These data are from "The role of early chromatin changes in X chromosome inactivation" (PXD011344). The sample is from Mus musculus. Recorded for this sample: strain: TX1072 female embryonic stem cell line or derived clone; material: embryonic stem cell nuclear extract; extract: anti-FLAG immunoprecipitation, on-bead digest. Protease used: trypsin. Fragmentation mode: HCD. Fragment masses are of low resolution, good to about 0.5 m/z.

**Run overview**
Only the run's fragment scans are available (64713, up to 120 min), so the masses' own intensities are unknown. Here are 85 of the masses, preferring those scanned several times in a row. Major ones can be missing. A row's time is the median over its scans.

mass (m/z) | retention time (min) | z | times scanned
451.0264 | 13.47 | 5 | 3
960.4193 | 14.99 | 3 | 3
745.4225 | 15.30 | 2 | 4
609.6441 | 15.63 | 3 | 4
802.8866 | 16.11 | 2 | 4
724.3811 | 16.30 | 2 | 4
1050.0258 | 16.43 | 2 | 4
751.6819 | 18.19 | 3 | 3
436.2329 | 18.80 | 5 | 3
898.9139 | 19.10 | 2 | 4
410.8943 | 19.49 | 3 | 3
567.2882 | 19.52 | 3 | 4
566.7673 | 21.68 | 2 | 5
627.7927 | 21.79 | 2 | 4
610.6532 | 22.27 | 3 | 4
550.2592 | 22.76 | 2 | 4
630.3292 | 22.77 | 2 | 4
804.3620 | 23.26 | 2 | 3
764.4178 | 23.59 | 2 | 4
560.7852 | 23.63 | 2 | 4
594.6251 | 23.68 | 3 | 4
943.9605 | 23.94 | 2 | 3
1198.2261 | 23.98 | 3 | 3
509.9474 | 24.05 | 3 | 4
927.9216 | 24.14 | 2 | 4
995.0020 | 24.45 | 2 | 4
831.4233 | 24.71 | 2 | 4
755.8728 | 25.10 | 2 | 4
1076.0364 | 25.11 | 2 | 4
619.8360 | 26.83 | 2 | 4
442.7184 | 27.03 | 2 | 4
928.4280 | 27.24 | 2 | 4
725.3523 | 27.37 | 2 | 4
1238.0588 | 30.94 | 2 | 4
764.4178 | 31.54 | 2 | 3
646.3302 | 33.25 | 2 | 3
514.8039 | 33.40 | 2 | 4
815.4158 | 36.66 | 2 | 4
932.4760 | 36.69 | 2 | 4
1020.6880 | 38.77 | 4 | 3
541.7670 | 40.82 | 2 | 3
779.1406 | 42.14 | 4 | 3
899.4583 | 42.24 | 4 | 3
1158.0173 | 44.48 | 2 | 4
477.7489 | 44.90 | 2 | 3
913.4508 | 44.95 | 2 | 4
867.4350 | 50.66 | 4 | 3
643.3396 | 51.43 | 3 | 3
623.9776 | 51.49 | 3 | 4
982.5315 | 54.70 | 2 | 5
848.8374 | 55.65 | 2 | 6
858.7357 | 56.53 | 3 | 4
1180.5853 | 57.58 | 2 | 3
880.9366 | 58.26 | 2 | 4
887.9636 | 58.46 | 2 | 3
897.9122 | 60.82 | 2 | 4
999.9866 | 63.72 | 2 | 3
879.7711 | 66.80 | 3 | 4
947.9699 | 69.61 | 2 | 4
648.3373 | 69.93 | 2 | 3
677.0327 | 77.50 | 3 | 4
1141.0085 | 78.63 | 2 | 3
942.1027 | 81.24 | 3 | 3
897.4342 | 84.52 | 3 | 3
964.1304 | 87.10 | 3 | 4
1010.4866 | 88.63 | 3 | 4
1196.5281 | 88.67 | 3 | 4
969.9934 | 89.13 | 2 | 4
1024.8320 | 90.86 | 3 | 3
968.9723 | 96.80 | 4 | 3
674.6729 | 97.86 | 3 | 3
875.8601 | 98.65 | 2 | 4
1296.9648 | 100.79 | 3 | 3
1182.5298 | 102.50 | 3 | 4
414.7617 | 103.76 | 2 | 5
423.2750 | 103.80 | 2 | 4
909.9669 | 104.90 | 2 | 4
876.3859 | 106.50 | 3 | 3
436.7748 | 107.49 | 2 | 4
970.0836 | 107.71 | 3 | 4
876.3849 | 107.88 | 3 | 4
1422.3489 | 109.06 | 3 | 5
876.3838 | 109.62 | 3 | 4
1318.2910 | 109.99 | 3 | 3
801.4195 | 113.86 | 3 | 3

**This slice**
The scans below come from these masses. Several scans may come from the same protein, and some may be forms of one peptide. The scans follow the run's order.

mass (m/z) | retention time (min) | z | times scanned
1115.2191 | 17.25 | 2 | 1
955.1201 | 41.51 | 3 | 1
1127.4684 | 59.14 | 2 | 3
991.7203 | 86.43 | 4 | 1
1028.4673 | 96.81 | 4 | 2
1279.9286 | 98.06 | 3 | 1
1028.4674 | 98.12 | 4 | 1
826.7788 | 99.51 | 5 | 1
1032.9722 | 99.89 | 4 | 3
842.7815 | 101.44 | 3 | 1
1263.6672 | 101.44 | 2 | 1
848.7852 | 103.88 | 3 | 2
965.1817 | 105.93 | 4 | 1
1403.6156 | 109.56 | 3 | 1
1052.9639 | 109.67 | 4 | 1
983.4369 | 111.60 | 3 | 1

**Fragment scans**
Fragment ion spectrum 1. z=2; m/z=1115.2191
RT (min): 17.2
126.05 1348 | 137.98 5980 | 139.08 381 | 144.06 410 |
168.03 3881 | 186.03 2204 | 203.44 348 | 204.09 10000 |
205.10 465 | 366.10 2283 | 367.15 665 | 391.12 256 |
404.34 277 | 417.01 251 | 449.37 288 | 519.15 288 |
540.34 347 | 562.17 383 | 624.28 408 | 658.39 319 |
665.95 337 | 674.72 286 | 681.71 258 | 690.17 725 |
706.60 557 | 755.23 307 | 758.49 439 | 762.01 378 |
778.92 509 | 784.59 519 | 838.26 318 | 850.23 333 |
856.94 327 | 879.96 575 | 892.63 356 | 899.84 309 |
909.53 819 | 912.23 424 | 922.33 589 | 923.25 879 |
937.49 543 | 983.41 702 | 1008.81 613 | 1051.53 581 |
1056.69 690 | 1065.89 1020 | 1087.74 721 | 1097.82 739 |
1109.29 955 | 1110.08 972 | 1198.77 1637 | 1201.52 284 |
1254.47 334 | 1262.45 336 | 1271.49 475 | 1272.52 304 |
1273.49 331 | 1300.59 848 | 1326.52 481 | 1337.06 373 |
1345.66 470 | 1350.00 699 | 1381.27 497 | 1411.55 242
Best match: unidentified

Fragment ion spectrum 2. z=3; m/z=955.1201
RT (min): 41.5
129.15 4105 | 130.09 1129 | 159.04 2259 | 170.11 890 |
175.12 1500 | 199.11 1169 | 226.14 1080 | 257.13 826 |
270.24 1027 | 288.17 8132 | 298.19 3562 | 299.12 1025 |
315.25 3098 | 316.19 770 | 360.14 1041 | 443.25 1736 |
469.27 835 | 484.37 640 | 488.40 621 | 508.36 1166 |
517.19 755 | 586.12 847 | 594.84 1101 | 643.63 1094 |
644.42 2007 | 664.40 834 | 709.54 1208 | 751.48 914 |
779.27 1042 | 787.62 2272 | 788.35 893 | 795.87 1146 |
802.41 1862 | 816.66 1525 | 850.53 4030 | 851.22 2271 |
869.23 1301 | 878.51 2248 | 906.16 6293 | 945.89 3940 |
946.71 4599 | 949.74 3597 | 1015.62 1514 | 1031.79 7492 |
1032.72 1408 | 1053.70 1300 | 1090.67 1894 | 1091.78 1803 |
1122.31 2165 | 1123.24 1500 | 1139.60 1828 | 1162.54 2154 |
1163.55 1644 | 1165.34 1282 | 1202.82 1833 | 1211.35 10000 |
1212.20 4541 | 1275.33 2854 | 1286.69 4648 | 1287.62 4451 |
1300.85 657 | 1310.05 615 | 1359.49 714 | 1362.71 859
Best match: WKKPFDPENTEEAEFHVDESTTVK (0.99)
Protein: Alpha-1-antitrypsin 1-3 (Serpina1c, Q00896) (or a close relative)
Peak assignments:
ion	m/z
y1-H2O+	129.15
imm. W	159.04
b2-NH3+	298.19
b2+	315.25
b3+	443.25
y9++	508.36
y5-H2O+	517.19
y6+	664.40
b12++	751.48
y7+	779.27
b6+	802.41
y22+++	850.53
b14++	851.22
y8+	878.51
y9+	1015.62
y18++	1031.79
y10+ or y20++	1162.54
b19++	1165.34
y21++	1211.35
y22++	1275.33
b22-H2O++	1300.85
b22++	1310.05
b23++	1359.49
y12+	1362.71

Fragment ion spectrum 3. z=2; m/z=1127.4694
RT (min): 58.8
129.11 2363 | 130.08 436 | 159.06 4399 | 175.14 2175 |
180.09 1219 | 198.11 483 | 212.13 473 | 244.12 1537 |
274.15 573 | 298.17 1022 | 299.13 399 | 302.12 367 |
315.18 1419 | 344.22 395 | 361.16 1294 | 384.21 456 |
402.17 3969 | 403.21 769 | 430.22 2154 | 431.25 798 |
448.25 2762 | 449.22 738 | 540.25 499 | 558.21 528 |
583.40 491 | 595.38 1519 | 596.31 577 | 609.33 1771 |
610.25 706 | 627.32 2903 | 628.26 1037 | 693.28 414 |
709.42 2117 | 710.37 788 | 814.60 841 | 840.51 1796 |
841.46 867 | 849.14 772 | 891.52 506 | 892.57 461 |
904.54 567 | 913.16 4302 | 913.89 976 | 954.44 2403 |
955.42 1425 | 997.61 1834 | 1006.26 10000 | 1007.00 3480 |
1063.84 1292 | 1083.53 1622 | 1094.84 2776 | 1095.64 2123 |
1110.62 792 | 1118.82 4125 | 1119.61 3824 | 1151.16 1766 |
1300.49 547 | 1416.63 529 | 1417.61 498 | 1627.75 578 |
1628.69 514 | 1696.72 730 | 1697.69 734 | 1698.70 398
Best match: AGDWKCPNP(+15.99)T(-18.01)CENMNFSWR (0.45) or AGDWKCP(+15.99)NPT(-18.01)CENMNFSWR (0.40)
Protein: RNA-binding protein FUS (Fus, P56959)
Peak assignments, taking the likeliest candidate:
ion	m/z
b2+	129.11
imm. W	159.06
y1+	175.14
b3+	244.12
y2-NH3+	344.22
y2+	361.16
a4+	402.17
b4+	430.22
y3+	448.25
y3+ iso1	449.22
b5-H2O+	540.25
b5+	558.21
y4+	595.38
y4+ iso1	596.31
y5+	709.42
y5+ iso1	710.37
y6+	840.51
y6+ iso1	841.46
y14++	849.14
y15++	913.16
y7+	954.44
y7+ iso1	955.42
y16++	1006.26
y17++	1063.84
y8+	1083.53
prec-H2O++	1118.82
b12+	1300.49
y14+	1696.72
y14+ iso1	1697.69

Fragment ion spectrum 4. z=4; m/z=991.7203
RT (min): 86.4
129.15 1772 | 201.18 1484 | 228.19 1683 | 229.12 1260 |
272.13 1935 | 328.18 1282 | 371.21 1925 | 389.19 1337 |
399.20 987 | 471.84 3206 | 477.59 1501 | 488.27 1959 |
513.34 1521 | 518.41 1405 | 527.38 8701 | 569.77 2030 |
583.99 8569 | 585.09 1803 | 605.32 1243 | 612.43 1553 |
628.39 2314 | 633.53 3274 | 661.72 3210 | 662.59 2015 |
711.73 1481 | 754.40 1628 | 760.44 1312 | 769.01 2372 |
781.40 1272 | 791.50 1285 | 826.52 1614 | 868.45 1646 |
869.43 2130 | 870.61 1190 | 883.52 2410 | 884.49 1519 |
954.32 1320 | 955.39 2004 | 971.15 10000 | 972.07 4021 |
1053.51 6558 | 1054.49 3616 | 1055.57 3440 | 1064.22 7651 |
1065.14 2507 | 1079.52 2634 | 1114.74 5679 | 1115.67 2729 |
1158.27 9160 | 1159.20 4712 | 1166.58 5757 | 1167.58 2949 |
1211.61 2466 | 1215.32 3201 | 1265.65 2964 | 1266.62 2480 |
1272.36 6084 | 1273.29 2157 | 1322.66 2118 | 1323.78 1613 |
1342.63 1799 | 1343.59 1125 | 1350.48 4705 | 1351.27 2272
Best match: VQAEHSESGQLVGVDLSTGEPMVAAEMGVWDNYCVKK (0.99)
Protein: T-complex protein 1 subunit zeta (Cct6a, P80317)
Peak assignments:
ion	m/z
y1-H2O+	129.15
b2+	228.19
b10++	527.38
b11++	583.99
b12++	633.53
b13++	661.72
b14++	711.73
y6+	754.40
b15++	769.01
b7+	781.40
b8+	868.45
y7+	869.43
y7+ iso1	870.61
y17++ or y27+++	971.15
b10+	1053.51
b10+ iso1	1054.49
y8+	1055.57
y19++	1064.22
y20++	1114.74
y21++	1158.27
b11+	1166.58
b11+ iso1	1167.58
y10+	1211.61
b12+	1265.65
b12+ iso1	1266.62
y23++	1272.36
b13+	1322.66
b13+ iso1	1323.78
y11+	1342.63
y11+ iso1	1343.59
y25++	1350.48

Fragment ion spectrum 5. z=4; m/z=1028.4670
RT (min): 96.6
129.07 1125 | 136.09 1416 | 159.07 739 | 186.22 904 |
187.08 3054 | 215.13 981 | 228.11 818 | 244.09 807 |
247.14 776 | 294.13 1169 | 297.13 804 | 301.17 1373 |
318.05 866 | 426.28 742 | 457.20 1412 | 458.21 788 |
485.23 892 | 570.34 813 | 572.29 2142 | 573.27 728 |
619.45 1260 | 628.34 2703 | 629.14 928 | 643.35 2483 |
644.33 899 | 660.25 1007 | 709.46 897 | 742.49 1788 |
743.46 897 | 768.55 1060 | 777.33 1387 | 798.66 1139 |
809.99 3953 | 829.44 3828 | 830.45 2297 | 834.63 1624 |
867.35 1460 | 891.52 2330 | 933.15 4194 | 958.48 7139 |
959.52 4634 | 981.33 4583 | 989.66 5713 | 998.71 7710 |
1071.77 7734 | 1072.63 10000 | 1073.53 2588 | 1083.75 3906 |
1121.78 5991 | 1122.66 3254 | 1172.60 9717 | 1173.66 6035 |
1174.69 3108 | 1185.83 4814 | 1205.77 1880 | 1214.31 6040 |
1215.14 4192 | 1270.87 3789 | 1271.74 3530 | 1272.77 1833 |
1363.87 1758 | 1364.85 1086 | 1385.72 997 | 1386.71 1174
Best match: DQGSRHDSEQDNSD(-18.01)NNTIFVQGLGENVTIESVADYFK (0.15) or DQGSRHD(-18.01)SEQDNSDNNTIFVQGLGENVTIESVADYFK (0.15) or DQGSRHDSE(-18.01)QDNSDNNTIFVQGLGENVTIESVADYFK (0.10) or DQGSRHDSEQD(-18.01)NSDNNTIFVQGLGENVTIESVADYFK (0.10) or something unlisted (0.50)
Protein: RNA-binding protein FUS (Fus, P56959), if the peptide is right
Peak assignments, taking the likeliest candidate:
ion	m/z
y1-H2O+	129.07
imm. Y	136.09
b2+	244.09
y2+	294.13
b3+	301.17
y3+	457.20
y4+	572.29
y4+ iso1	573.27
b11++	628.34
y5+	643.35
y5+ iso1	644.33
y6+	742.49
y6+ iso1	743.46
b14++	777.33
b22+++	809.99
y7+	829.44
y7+ iso1	830.45
b15++	834.63
b16++	891.52
y8+	958.48
y8+ iso1	959.52
b18-H2O++	989.66
b18++	998.71
b19++ or y9+	1071.77
b20++	1121.78
y10+	1172.60
y10+ iso1	1173.66
b21++	1185.83
b22++	1214.31
b25++	1363.87
y12+	1385.72

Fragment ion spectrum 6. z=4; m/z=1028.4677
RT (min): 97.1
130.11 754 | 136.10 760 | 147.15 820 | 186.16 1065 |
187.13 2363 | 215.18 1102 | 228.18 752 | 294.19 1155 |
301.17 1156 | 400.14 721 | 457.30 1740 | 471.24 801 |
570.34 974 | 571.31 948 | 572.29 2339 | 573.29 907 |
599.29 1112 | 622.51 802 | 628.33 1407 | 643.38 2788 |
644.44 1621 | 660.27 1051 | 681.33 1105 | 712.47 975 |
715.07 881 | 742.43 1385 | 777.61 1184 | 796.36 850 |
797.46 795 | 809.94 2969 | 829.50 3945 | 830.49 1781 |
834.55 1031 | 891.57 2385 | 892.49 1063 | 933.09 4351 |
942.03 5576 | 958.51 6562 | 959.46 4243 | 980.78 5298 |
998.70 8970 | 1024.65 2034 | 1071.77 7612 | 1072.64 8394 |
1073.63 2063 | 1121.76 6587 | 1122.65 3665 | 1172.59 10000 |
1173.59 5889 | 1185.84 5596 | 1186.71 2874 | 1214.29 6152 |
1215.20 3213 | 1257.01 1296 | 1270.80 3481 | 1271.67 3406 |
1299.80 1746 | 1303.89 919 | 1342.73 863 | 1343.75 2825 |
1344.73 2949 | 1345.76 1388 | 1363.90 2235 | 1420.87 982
Best match: DQGSRHDSEQDNSD(-18.01)NNTIFVQGLGENVTIESVADYFK (0.30) or DQGSRHDSEQDNS(-18.01)DNNTIFVQGLGENVTIESVADYFK (0.20) or DQGSRHDSE(-18.01)QDNSDNNTIFVQGLGENVTIESVADYFK (0.05) or DQGSRHDSEQD(-18.01)NSDNNTIFVQGLGENVTIESVADYFK (0.05) or something unlisted (0.40)
Protein: RNA-binding protein FUS (Fus, P56959), if the peptide is right
Peak assignments, taking the likeliest candidate:
ion	m/z
y1-NH3+	130.11
imm. Y	136.10
y1+	147.15
y2+	294.19
b3+	301.17
y3+	457.30
y4+	572.29
y4+ iso1	573.29
b11++	628.33
y5+	643.38
b6+	681.33
b19+++	715.07
y6+	742.43
b7+	796.36
b22+++	809.94
y7+	829.50
y7+ iso1	830.49
b15++	834.55
b16++	891.57
b17++	942.03
y8+	958.51
y8+ iso1	959.46
b27+++	980.78
b18++	998.70
y9+ or b19++	1071.77
b20++	1121.76
y10+	1172.59
y10+ iso1	1173.59
b21++	1185.84
b22++	1214.29
b23++	1270.80
y11+	1271.67
b25++	1363.90
b26++	1420.87

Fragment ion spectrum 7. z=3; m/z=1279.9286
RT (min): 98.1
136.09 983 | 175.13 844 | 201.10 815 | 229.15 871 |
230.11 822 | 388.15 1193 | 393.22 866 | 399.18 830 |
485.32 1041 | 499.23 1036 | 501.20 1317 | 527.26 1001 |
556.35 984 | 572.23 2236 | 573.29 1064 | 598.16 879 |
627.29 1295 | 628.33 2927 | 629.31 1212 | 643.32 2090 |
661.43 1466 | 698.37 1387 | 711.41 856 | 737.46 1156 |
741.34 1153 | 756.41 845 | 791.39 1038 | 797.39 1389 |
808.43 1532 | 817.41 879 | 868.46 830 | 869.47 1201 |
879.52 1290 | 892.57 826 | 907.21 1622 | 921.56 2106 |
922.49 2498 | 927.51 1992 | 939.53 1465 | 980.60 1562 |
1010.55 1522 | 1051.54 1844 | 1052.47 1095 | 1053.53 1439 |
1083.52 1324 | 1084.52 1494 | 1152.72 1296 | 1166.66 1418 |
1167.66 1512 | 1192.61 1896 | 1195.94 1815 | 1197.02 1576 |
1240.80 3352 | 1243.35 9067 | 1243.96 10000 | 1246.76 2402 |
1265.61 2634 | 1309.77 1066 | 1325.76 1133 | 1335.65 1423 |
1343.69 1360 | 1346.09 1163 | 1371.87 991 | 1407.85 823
Best match: VQAEHSESGQLVGVDLSTGEPMVAAEMGVWDNYCVK at M+2 (0.90)
Protein: T-complex protein 1 subunit zeta (Cct6a, P80317)
Peak assignments:
ion	m/z
imm. Y	136.09
y3++	175.13
y2-NH3+	229.15
b10++	527.26
b14++	711.41
y6+	741.34
b8+	868.46
y7+	927.51
b10+	1053.53
y9+	1083.52
b11+	1166.66
b12+	1265.61
y25++	1335.65
y11+	1343.69

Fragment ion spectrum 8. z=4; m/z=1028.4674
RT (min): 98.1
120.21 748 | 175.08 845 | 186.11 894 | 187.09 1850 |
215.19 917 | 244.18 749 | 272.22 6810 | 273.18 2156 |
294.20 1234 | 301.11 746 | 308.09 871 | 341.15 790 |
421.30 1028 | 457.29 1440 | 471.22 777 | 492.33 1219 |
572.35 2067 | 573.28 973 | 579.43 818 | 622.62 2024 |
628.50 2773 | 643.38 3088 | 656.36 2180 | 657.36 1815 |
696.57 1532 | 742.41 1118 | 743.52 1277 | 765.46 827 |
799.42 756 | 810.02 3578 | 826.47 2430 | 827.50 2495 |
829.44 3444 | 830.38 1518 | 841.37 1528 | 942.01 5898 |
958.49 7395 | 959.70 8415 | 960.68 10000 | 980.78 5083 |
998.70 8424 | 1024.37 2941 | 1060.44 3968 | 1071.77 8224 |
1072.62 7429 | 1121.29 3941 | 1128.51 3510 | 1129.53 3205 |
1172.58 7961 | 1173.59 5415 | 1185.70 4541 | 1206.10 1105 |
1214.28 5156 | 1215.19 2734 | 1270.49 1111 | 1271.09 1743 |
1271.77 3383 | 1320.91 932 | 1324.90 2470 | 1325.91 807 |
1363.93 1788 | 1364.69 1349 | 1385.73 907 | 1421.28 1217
Best match: DQGSRHDSEQDNSD(-18.01)NNTIFVQGLGENVTIESVADYFK (0.20) or DQGSRHDSEQDNS(-18.01)DNNTIFVQGLGENVTIESVADYFK (0.15) or DQGSRHDSEQDNSDNNT(-18.01)IFVQGLGENVTIESVADYFK (0.10) or DQGSRHD(-18.01)SEQDNSDNNTIFVQGLGENVTIESVADYFK (0.10) or something unlisted (0.45)
Protein: RNA-binding protein FUS (Fus, P56959), if the peptide is right
Peak assignments, taking the likeliest candidate:
ion	m/z
imm. F	120.21
b2+	244.18
y2+	294.20
b3+	301.11
b6++	341.15
y3+	457.29
y4+	572.35
y4+ iso1	573.28
b11++	628.50
y5+	643.38
y6+	742.41
b22+++	810.02
y7+	829.44
y7+ iso1	830.38
b17++	942.01
y8+	958.49
b27+++	980.78
b18++	998.70
prec-H2O++++	1024.37
y9+ or b19++	1071.77
b20++	1121.29
y10+	1172.58
y10+ iso1	1173.59
b21++	1185.70
b22++	1214.28
y11+	1271.77
b25++	1363.93
y12+	1385.73

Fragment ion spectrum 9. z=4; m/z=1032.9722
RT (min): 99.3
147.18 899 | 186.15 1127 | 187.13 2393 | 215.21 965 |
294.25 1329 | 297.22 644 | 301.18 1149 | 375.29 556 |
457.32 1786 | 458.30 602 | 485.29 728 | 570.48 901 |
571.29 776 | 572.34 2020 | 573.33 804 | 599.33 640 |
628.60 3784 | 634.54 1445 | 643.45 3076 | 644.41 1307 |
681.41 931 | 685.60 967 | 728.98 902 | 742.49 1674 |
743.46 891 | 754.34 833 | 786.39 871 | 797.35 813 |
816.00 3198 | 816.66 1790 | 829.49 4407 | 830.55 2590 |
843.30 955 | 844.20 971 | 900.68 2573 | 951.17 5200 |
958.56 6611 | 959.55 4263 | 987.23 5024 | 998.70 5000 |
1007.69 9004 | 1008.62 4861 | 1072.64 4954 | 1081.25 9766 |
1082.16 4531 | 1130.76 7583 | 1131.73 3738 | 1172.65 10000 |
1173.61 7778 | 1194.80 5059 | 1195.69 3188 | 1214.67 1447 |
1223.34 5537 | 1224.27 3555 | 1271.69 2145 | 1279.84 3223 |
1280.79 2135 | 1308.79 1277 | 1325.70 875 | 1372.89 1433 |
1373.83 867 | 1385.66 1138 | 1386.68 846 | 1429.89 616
Best match: DQGSRHDSEQDNSDNNTIFVQGLGENVTIESVADYFK (0.99)
Protein: RNA-binding protein FUS (Fus, P56959)
Peak assignments:
ion	m/z
y1+	147.18
y2+	294.25
b3+	301.18
y3+	457.32
y3+ iso1	458.30
y4+	572.34
y4+ iso1	573.33
b11++	628.60
y5+	643.45
y5+ iso1	644.41
b6+	681.41
b12++	685.60
b13++	728.98
y6+	742.49
y6+ iso1	743.46
b20+++	754.34
b14++ or y14++	786.39
b22+++	816.00
y7+	829.49
y7+ iso1	830.55
y15++ or b15++	843.30
b16++	900.68
b17++	951.17
y8+	958.56
y8+ iso1	959.55
b18-H2O++	998.70
b18++	1007.69
b19++	1081.25
b20++	1130.76
y10+	1172.65
y10+ iso1	1173.61
b21++	1194.80
y11+	1271.69
y23++ or b23++	1279.84
b25++	1372.89
y12+	1385.66
y12+ iso1	1386.68
b26++	1429.89

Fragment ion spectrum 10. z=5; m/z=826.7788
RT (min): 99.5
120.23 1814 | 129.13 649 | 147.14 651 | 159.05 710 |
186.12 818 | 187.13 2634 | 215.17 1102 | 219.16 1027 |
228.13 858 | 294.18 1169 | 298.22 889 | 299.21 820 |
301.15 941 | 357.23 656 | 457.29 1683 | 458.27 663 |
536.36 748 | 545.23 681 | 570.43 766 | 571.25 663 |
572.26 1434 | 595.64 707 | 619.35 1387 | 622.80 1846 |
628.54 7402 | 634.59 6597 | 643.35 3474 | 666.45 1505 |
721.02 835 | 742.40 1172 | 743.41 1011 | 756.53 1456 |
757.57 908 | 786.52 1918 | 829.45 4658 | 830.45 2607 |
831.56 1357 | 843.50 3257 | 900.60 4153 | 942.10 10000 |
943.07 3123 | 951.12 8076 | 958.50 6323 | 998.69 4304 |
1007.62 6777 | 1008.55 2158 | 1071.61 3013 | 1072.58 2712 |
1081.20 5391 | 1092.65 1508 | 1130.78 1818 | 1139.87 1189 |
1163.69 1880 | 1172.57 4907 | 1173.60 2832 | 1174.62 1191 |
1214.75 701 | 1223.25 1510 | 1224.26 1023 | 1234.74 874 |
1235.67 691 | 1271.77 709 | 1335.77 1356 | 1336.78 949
Best match: DQGSRHDSEQDNSDNNTIFVQGLGENVTIESVADYFK at M+1 (0.70) or DQ(+0.98)GSRHDSEQDNSDNNTIFVQGLGENVTIESVADYFK (0.05) or something unlisted (0.25)
Protein: RNA-binding protein FUS (Fus, P56959), if the peptide is right
Peak assignments, taking the likeliest candidate:
ion	m/z
imm. F	120.23
y1-H2O+	129.13
y1+	147.14
y2+	294.18
b3+	301.15
y3+	457.29
y3+ iso1	458.27
y9++	536.36
y4+	572.26
b11++	628.54
y5+	643.35
b19+++	721.02
y6+	742.40
b14++ or y14++	786.52
y7+	829.45
y7+ iso1	830.45
b15++	843.50
b16++	900.60
b17++	951.12
y8+	958.50
b18-H2O++	998.69
b18++	1007.62
y9+	1071.61
b19++	1081.20
b20++	1130.78
y10+	1172.57
y10+ iso1	1173.60
y11+	1271.77

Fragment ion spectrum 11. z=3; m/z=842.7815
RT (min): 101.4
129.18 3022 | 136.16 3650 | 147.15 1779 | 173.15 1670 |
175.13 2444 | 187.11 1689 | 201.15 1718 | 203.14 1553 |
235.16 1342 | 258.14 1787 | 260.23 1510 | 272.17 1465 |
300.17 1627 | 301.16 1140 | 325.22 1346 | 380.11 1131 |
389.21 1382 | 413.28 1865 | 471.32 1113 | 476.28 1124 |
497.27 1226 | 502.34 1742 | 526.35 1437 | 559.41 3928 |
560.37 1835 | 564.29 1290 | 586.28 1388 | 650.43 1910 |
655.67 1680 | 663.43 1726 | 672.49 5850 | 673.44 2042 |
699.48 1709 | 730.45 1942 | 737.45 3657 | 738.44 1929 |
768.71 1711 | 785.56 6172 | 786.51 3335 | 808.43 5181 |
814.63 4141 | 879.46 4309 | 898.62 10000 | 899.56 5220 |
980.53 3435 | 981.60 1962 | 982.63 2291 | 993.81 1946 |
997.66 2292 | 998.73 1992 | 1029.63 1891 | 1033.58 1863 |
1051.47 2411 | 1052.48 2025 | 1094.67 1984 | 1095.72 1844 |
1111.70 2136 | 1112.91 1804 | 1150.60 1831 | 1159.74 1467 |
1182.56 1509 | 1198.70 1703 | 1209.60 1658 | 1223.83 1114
Best match: VATAQDD(-18.01)ITGDGTTSNVLIIGELLK (0.30) or VATAQDDIT(-18.01)GDGTTSNVLIIGELLK (0.20) or VATAQDDITGD(-18.01)GTTSNVLIIGELLK (0.20) or VATAQDDITGDGT(-18.01)TSNVLIIGELLK (0.10) or something unlisted (0.20)
Protein: T-complex protein 1 subunit zeta (Cct6a, P80317), if the peptide is right
Peak assignments, taking the likeliest candidate:
ion	m/z
y1-H2O+	129.18
y1+	147.15
y2+	260.23
b3+	272.17
b4-H2O+	325.22
b5+	471.32
y4+	502.34
y5+	559.41
y5+ iso1	560.37
b6+	586.28
y12++	650.43
y6+	672.49
y6+ iso1	673.44
b15-H2O++	699.48
y7+	785.56
y7+ iso1	786.51
b17++	814.63
b9-H2O+	879.46
y8+	898.62
y8+ iso1	899.56
y9+	997.66
b11-H2O+	1051.47
y10-NH3+	1094.67
y10+	1111.70
y11+	1198.70
b13-H2O+	1209.60

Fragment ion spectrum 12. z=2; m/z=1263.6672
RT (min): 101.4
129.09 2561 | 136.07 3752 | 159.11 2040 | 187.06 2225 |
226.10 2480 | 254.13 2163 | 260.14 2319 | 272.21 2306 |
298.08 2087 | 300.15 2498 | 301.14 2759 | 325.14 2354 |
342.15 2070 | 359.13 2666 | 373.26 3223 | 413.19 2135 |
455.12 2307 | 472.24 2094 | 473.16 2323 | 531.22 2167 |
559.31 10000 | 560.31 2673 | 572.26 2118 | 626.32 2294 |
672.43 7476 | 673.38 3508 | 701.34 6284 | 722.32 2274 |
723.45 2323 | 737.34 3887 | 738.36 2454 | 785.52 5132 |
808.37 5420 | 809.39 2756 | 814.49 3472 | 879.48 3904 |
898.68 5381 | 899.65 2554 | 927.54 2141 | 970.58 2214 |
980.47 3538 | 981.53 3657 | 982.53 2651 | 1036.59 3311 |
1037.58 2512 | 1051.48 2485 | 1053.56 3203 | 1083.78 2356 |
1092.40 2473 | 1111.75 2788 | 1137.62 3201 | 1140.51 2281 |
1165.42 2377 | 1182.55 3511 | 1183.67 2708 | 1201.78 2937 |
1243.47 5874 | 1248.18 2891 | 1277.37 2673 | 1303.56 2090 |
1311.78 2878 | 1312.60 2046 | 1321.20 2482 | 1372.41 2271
Best match: VATAQDDIT(-18.01)GDGTTSNVLIIGELLK (0.25) or VATAQDDITGD(-18.01)GTTSNVLIIGELLK (0.25) or VATAQDDITGDGT(-18.01)TSNVLIIGELLK (0.10) or VATAQDDITGDGTT(-18.01)SNVLIIGELLK (0.10) or something unlisted (0.30)
Protein: T-complex protein 1 subunit zeta (Cct6a, P80317), if the peptide is right
Peak assignments, taking the likeliest candidate:
ion	m/z
y1-H2O+	129.09
b3-H2O+	254.13
y2+	260.14
b3+	272.21
b4-H2O+	325.14
y3+	373.26
y5+	559.31
y5+ iso1	560.31
y6+	672.43
y6+ iso1	673.38
b7+	701.34
y7+	785.52
b8+	814.49
b9-H2O+	879.48
y8+	898.68
y8+ iso1	899.65
b11-H2O+	1051.48
y21-H2O++	1083.78
y10+	1111.75

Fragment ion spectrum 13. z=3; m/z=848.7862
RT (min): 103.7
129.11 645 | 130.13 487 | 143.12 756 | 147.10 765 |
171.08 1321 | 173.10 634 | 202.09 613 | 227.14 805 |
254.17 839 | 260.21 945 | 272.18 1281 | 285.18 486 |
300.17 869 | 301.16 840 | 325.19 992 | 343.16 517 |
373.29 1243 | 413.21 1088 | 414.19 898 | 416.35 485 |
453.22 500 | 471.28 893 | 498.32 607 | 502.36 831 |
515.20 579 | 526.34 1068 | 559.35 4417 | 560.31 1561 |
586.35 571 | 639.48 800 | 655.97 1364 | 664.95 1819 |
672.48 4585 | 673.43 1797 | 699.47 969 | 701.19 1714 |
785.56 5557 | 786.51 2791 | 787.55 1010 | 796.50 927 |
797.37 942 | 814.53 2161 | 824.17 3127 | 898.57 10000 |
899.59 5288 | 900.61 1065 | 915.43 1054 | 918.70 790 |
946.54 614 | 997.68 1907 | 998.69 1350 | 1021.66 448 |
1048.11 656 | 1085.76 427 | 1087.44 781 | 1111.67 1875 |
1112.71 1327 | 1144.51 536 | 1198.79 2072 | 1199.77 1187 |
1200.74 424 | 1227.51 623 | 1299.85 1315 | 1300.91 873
Best match: VATAQDDITGDGTTSNVLIIGELLK (0.99)
Protein: T-complex protein 1 subunit zeta (Cct6a, P80317)
Peak assignments:
ion	m/z
y1-H2O+	129.11
a2+	143.12
y1+	147.10
b2+	171.08
b3-H2O+	254.17
y2+	260.21
b3+	272.18
b4-H2O+	325.19
b4+	343.16
y3+	373.29
b5-H2O+	453.22
b5+	471.28
y4+	502.36
y5+	559.35
y5+ iso1	560.31
b6+	586.35
b14-H2O++	664.95
y6+	672.48
y6+ iso1	673.43
y13++ or b7+	701.19
y7+	785.56
y7+ iso1	786.51
b8-H2O+	796.50
b8-NH3+	797.37
b8+	814.53
b17++	824.17
y8+	898.57
y8+ iso1	899.59
b9+	915.43
y9+	997.68
y9+ iso1	998.69
b11+	1087.44
y10+	1111.67
y10+ iso1	1112.71
b12+	1144.51
y11+	1198.79
b13-H2O+	1227.51
y12+	1299.85
y12+ iso1	1300.91

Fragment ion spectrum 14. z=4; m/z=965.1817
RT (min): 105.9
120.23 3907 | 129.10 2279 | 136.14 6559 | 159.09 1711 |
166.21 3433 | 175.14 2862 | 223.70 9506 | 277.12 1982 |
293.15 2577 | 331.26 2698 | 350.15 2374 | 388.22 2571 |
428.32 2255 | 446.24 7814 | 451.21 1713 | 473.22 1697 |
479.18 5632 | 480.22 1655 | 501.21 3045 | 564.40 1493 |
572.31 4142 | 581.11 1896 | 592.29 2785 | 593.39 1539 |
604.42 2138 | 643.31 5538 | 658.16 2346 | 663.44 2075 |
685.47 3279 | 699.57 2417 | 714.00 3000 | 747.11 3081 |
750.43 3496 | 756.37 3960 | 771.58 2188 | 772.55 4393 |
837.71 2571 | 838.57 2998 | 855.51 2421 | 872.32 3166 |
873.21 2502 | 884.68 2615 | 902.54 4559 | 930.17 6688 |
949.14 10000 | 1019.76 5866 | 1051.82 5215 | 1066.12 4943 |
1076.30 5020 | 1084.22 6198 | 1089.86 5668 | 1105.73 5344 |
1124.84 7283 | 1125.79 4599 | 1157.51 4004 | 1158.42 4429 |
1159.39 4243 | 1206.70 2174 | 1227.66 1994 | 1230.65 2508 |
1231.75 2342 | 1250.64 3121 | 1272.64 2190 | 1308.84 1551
Best match: ADYEIASKEQDFFFELDAMDHLQSFIADC(+31.99)DRR (0.80) or something unlisted (0.20)
Protein: Putative RNA-binding protein Luc7-like 2 (Luc7l2, Q7TNC4), if the peptide is right
Peak assignments:
ion	m/z
imm. F	120.23
imm. Y	136.14
a2+	159.09
y2++	166.21
y1+	175.14
y3++	223.70
y2+	331.26
b3+	350.15
y3-H2O+	428.32
y3+	446.24
a4+	451.21
b4+	479.18
b4+ iso1	480.22
y4+	581.11
b5+	592.29
b6+	663.44
b12++	699.57
y12++	747.11
b7+	750.43
y17++	1019.76
y26+++	1066.12
y18++	1084.22
y27+++	1089.86
y19++	1157.51
b11+	1250.64
b22++	1308.84

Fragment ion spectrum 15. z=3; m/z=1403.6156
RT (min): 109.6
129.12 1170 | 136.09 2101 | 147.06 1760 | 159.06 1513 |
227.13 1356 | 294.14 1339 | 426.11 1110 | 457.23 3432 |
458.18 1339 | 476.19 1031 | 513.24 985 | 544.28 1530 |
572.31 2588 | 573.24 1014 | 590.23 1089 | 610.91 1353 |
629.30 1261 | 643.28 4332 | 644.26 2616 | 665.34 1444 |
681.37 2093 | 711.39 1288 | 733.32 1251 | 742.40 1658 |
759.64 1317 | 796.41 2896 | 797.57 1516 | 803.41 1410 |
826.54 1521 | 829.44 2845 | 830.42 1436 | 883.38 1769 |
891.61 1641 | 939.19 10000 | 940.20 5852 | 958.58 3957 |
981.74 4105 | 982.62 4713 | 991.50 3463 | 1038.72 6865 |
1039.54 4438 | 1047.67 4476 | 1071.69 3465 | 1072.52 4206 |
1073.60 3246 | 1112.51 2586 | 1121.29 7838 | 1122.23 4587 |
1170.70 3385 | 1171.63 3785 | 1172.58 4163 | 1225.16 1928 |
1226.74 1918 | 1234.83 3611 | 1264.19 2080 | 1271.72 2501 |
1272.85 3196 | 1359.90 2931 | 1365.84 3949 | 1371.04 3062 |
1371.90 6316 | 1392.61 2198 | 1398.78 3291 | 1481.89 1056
Compared with scan 9, the neutral mass is about 79.97 Da heavier. Recurring here: that scan's y3+, y4+, y5+, y6+, y7+, y8+, y10+ and y11+. Moved by the same mass, divided by the ion's charge: scan 9's b18++ to 1047.67, b20++ to 1170.70, b21++ to 1234.83.
Best match: DQGSRHDS(+79.97)EQDNSDNNTIFVQGLGENVTIESVADYFK (0.55) or DQGSRHDSEQDNS(+79.97)DNNTIFVQGLGENVTIESVADYFK (0.35)
Protein: RNA-binding protein FUS (Fus, P56959)
Peak assignments, taking the likeliest candidate:
ion	m/z
y1-H2O+	129.12
imm. Y	136.09
y1+	147.06
b2-NH3+	227.13
y2+	294.14
y3+	457.23
y3+ iso1	458.18
b5+	544.28
y4+	572.31
y4+ iso1	573.24
b10++	610.91
y5+	643.28
b6+	681.37
y6+	742.40
b7+	796.41
b7+ iso1	797.57
b14++	826.54
y7+	829.44
y7+ iso1	830.42
b15++	883.38
b16-H3PO4++	891.61
y8+	958.58
b18++	1047.67
b19++ or b20-H3PO4++	1121.29
b20++	1170.70
y10+	1172.58
b21++	1234.83
y11+	1271.72
prec-H3PO4+++	1371.04

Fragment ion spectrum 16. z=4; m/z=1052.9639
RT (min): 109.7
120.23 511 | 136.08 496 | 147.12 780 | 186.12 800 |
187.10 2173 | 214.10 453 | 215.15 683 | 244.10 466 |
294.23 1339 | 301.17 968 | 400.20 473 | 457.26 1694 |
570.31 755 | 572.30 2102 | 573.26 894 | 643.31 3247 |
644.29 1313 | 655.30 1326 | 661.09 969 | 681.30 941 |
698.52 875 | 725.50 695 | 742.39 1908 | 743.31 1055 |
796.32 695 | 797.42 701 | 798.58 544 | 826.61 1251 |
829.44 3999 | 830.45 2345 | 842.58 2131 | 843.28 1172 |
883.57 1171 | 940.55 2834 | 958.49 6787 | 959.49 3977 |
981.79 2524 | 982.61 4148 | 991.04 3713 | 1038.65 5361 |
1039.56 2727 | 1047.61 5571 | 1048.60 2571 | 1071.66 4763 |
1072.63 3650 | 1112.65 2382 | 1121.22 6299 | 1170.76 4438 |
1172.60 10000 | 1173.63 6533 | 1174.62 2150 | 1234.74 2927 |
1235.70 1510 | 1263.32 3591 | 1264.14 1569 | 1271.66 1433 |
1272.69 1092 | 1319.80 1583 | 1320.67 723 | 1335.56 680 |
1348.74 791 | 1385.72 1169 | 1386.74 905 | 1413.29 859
Best match: DQGSRHDSEQDNS(+79.97)DNNTIFVQGLGENVTIESVADYFK (0.35) or DQGSRHDS(+79.97)EQDNSDNNTIFVQGLGENVTIESVADYFK (0.30) or DQGS(+79.97)RHDSEQDNSDNNTIFVQGLGENVTIESVADYFK (0.15) or DQGSRHDSEQDNSDNNT(+79.97)IFVQGLGENVTIESVADYFK (0.10)
Protein: RNA-binding protein FUS (Fus, P56959)
Peak assignments, taking the likeliest candidate:
ion	m/z
imm. F	120.23
imm. Y	136.08
y1+	147.12
b2+	244.10
y2+	294.23
b3+	301.17
y3+	457.26
y4+	572.30
y4+ iso1	573.26
y5+	643.31
y5+ iso1	644.29
b6+	681.30
y6-NH3+	725.50
y6+	742.39
y6+ iso1	743.31
b7+	796.32
b14++	826.61
y7+	829.44
y7+ iso1	830.45
b22+++	842.58
b15++	883.57
b16++ or y8-H2O+	940.55
y8+	958.49
y8+ iso1	959.49
b17++	991.04
b18-H2O++	1038.65
b18++	1047.61
y9+	1071.66
y9+ iso1	1072.63
b19++	1121.22
b20++	1170.76
y10+	1172.60
y10+ iso1	1173.63
b21++	1234.74
b22++	1263.32
y11+	1271.66
y11+ iso1	1272.69
b23++	1319.80
y12+	1385.72
y12+ iso1	1386.74

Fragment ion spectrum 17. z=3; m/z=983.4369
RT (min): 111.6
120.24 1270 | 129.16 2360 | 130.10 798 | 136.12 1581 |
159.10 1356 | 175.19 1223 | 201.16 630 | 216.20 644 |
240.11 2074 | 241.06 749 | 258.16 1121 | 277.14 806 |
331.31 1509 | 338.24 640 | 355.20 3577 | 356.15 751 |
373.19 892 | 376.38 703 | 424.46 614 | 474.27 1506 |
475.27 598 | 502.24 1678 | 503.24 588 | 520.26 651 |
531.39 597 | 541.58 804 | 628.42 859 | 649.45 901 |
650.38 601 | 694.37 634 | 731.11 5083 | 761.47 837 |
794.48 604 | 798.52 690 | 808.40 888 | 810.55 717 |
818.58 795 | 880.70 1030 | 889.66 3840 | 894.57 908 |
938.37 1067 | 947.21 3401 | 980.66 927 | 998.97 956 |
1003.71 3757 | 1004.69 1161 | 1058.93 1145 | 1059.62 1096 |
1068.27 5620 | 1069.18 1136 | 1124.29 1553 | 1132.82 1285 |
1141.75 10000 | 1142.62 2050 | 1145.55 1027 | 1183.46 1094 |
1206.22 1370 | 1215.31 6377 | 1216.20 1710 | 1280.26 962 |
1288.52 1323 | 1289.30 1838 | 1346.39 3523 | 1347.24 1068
Best match: EQDFFFELDAMDHLQSFIADCDRR (0.99)
Protein: Putative RNA-binding protein Luc7-like 2 (Luc7l2, Q7TNC4)
Peak assignments:
ion	m/z
imm. F	120.24
y1+	175.19
b2-H2O+	240.11
b2+	258.16
y2+	331.31
b3-H2O+	355.20
b3+	373.19
b4-H2O+	502.24
b4+	520.26
y4-H2O+	531.39
y12++	731.11
y19+++	761.47
y20+++	810.55
y15++	889.66
y16++	947.21
y17++	1003.71
y18++	1068.27
y19++	1141.75
y20-H2O++	1206.22
y20++	1215.31
y21++	1288.52
y22++	1346.39

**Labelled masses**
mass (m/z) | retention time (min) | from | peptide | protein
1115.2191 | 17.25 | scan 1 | unknown | -
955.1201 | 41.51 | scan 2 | WKKPFDPENTEEAEFHVDESTTVK | Serpina1c (or a close relative)
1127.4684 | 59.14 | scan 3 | AGDWKCPNP(+15.99)T(-18.01)CENMNFSWR (site uncertain) | Fus
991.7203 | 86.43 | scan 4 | VQAEHSESGQLVGVDLSTGEPMVAAEMGVWDNYCVKK | Cct6a
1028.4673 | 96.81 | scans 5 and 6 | DQGSRHDSEQDNSD(-18.01)NNTIFVQGLGENVTIESVADYFK (only a guess) | Fus, if the peptide is right
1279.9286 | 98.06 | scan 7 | VQAEHSESGQLVGVDLSTGEPMVAAEMGVWDNYCVK at M+2 | Cct6a
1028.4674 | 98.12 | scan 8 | DQGSRHDSEQDNSD(-18.01)NNTIFVQGLGENVTIESVADYFK (only a guess) | Fus, if the peptide is right
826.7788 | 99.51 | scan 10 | DQGSRHDSEQDNSDNNTIFVQGLGENVTIESVADYFK at M+1 (uncertain) | Fus, if the peptide is right
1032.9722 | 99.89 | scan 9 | DQGSRHDSEQDNSDNNTIFVQGLGENVTIESVADYFK | Fus
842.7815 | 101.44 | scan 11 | VATAQDD(-18.01)ITGDGTTSNVLIIGELLK (only a guess) | Cct6a, if the peptide is right
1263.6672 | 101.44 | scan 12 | VATAQDDIT(-18.01)GDGTTSNVLIIGELLK (only a guess) | Cct6a, if the peptide is right
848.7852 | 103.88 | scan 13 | VATAQDDITGDGTTSNVLIIGELLK | Cct6a
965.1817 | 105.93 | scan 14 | ADYEIASKEQDFFFELDAMDHLQSFIADC(+31.99)DRR (uncertain) | Luc7l2, if the peptide is right
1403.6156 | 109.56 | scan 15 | DQGSRHDS(+79.97)EQDNSDNNTIFVQGLGENVTIESVADYFK (site uncertain) | Fus
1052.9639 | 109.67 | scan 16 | DQGSRHDSEQDNS(+79.97)DNNTIFVQGLGENVTIESVADYFK (site uncertain) | Fus
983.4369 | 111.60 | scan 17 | EQDFFFELDAMDHLQSFIADCDRR | Luc7l2

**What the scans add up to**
- Scans 3, 9, 15 and 16: 2 peptides of RNA-binding protein FUS (Fus, P56959). These scans cover residues 263-299 and 416-434 of its 518 residues. Scans 5, 6, 8 and 10 may belong here too.
- Scans 4, 7 and 13: 3 peptides of T-complex protein 1 subunit zeta (Cct6a, P80317). These scans cover residues 80-104 and 466-502 of its 531 residues. Scans 11 and 12 may belong here too.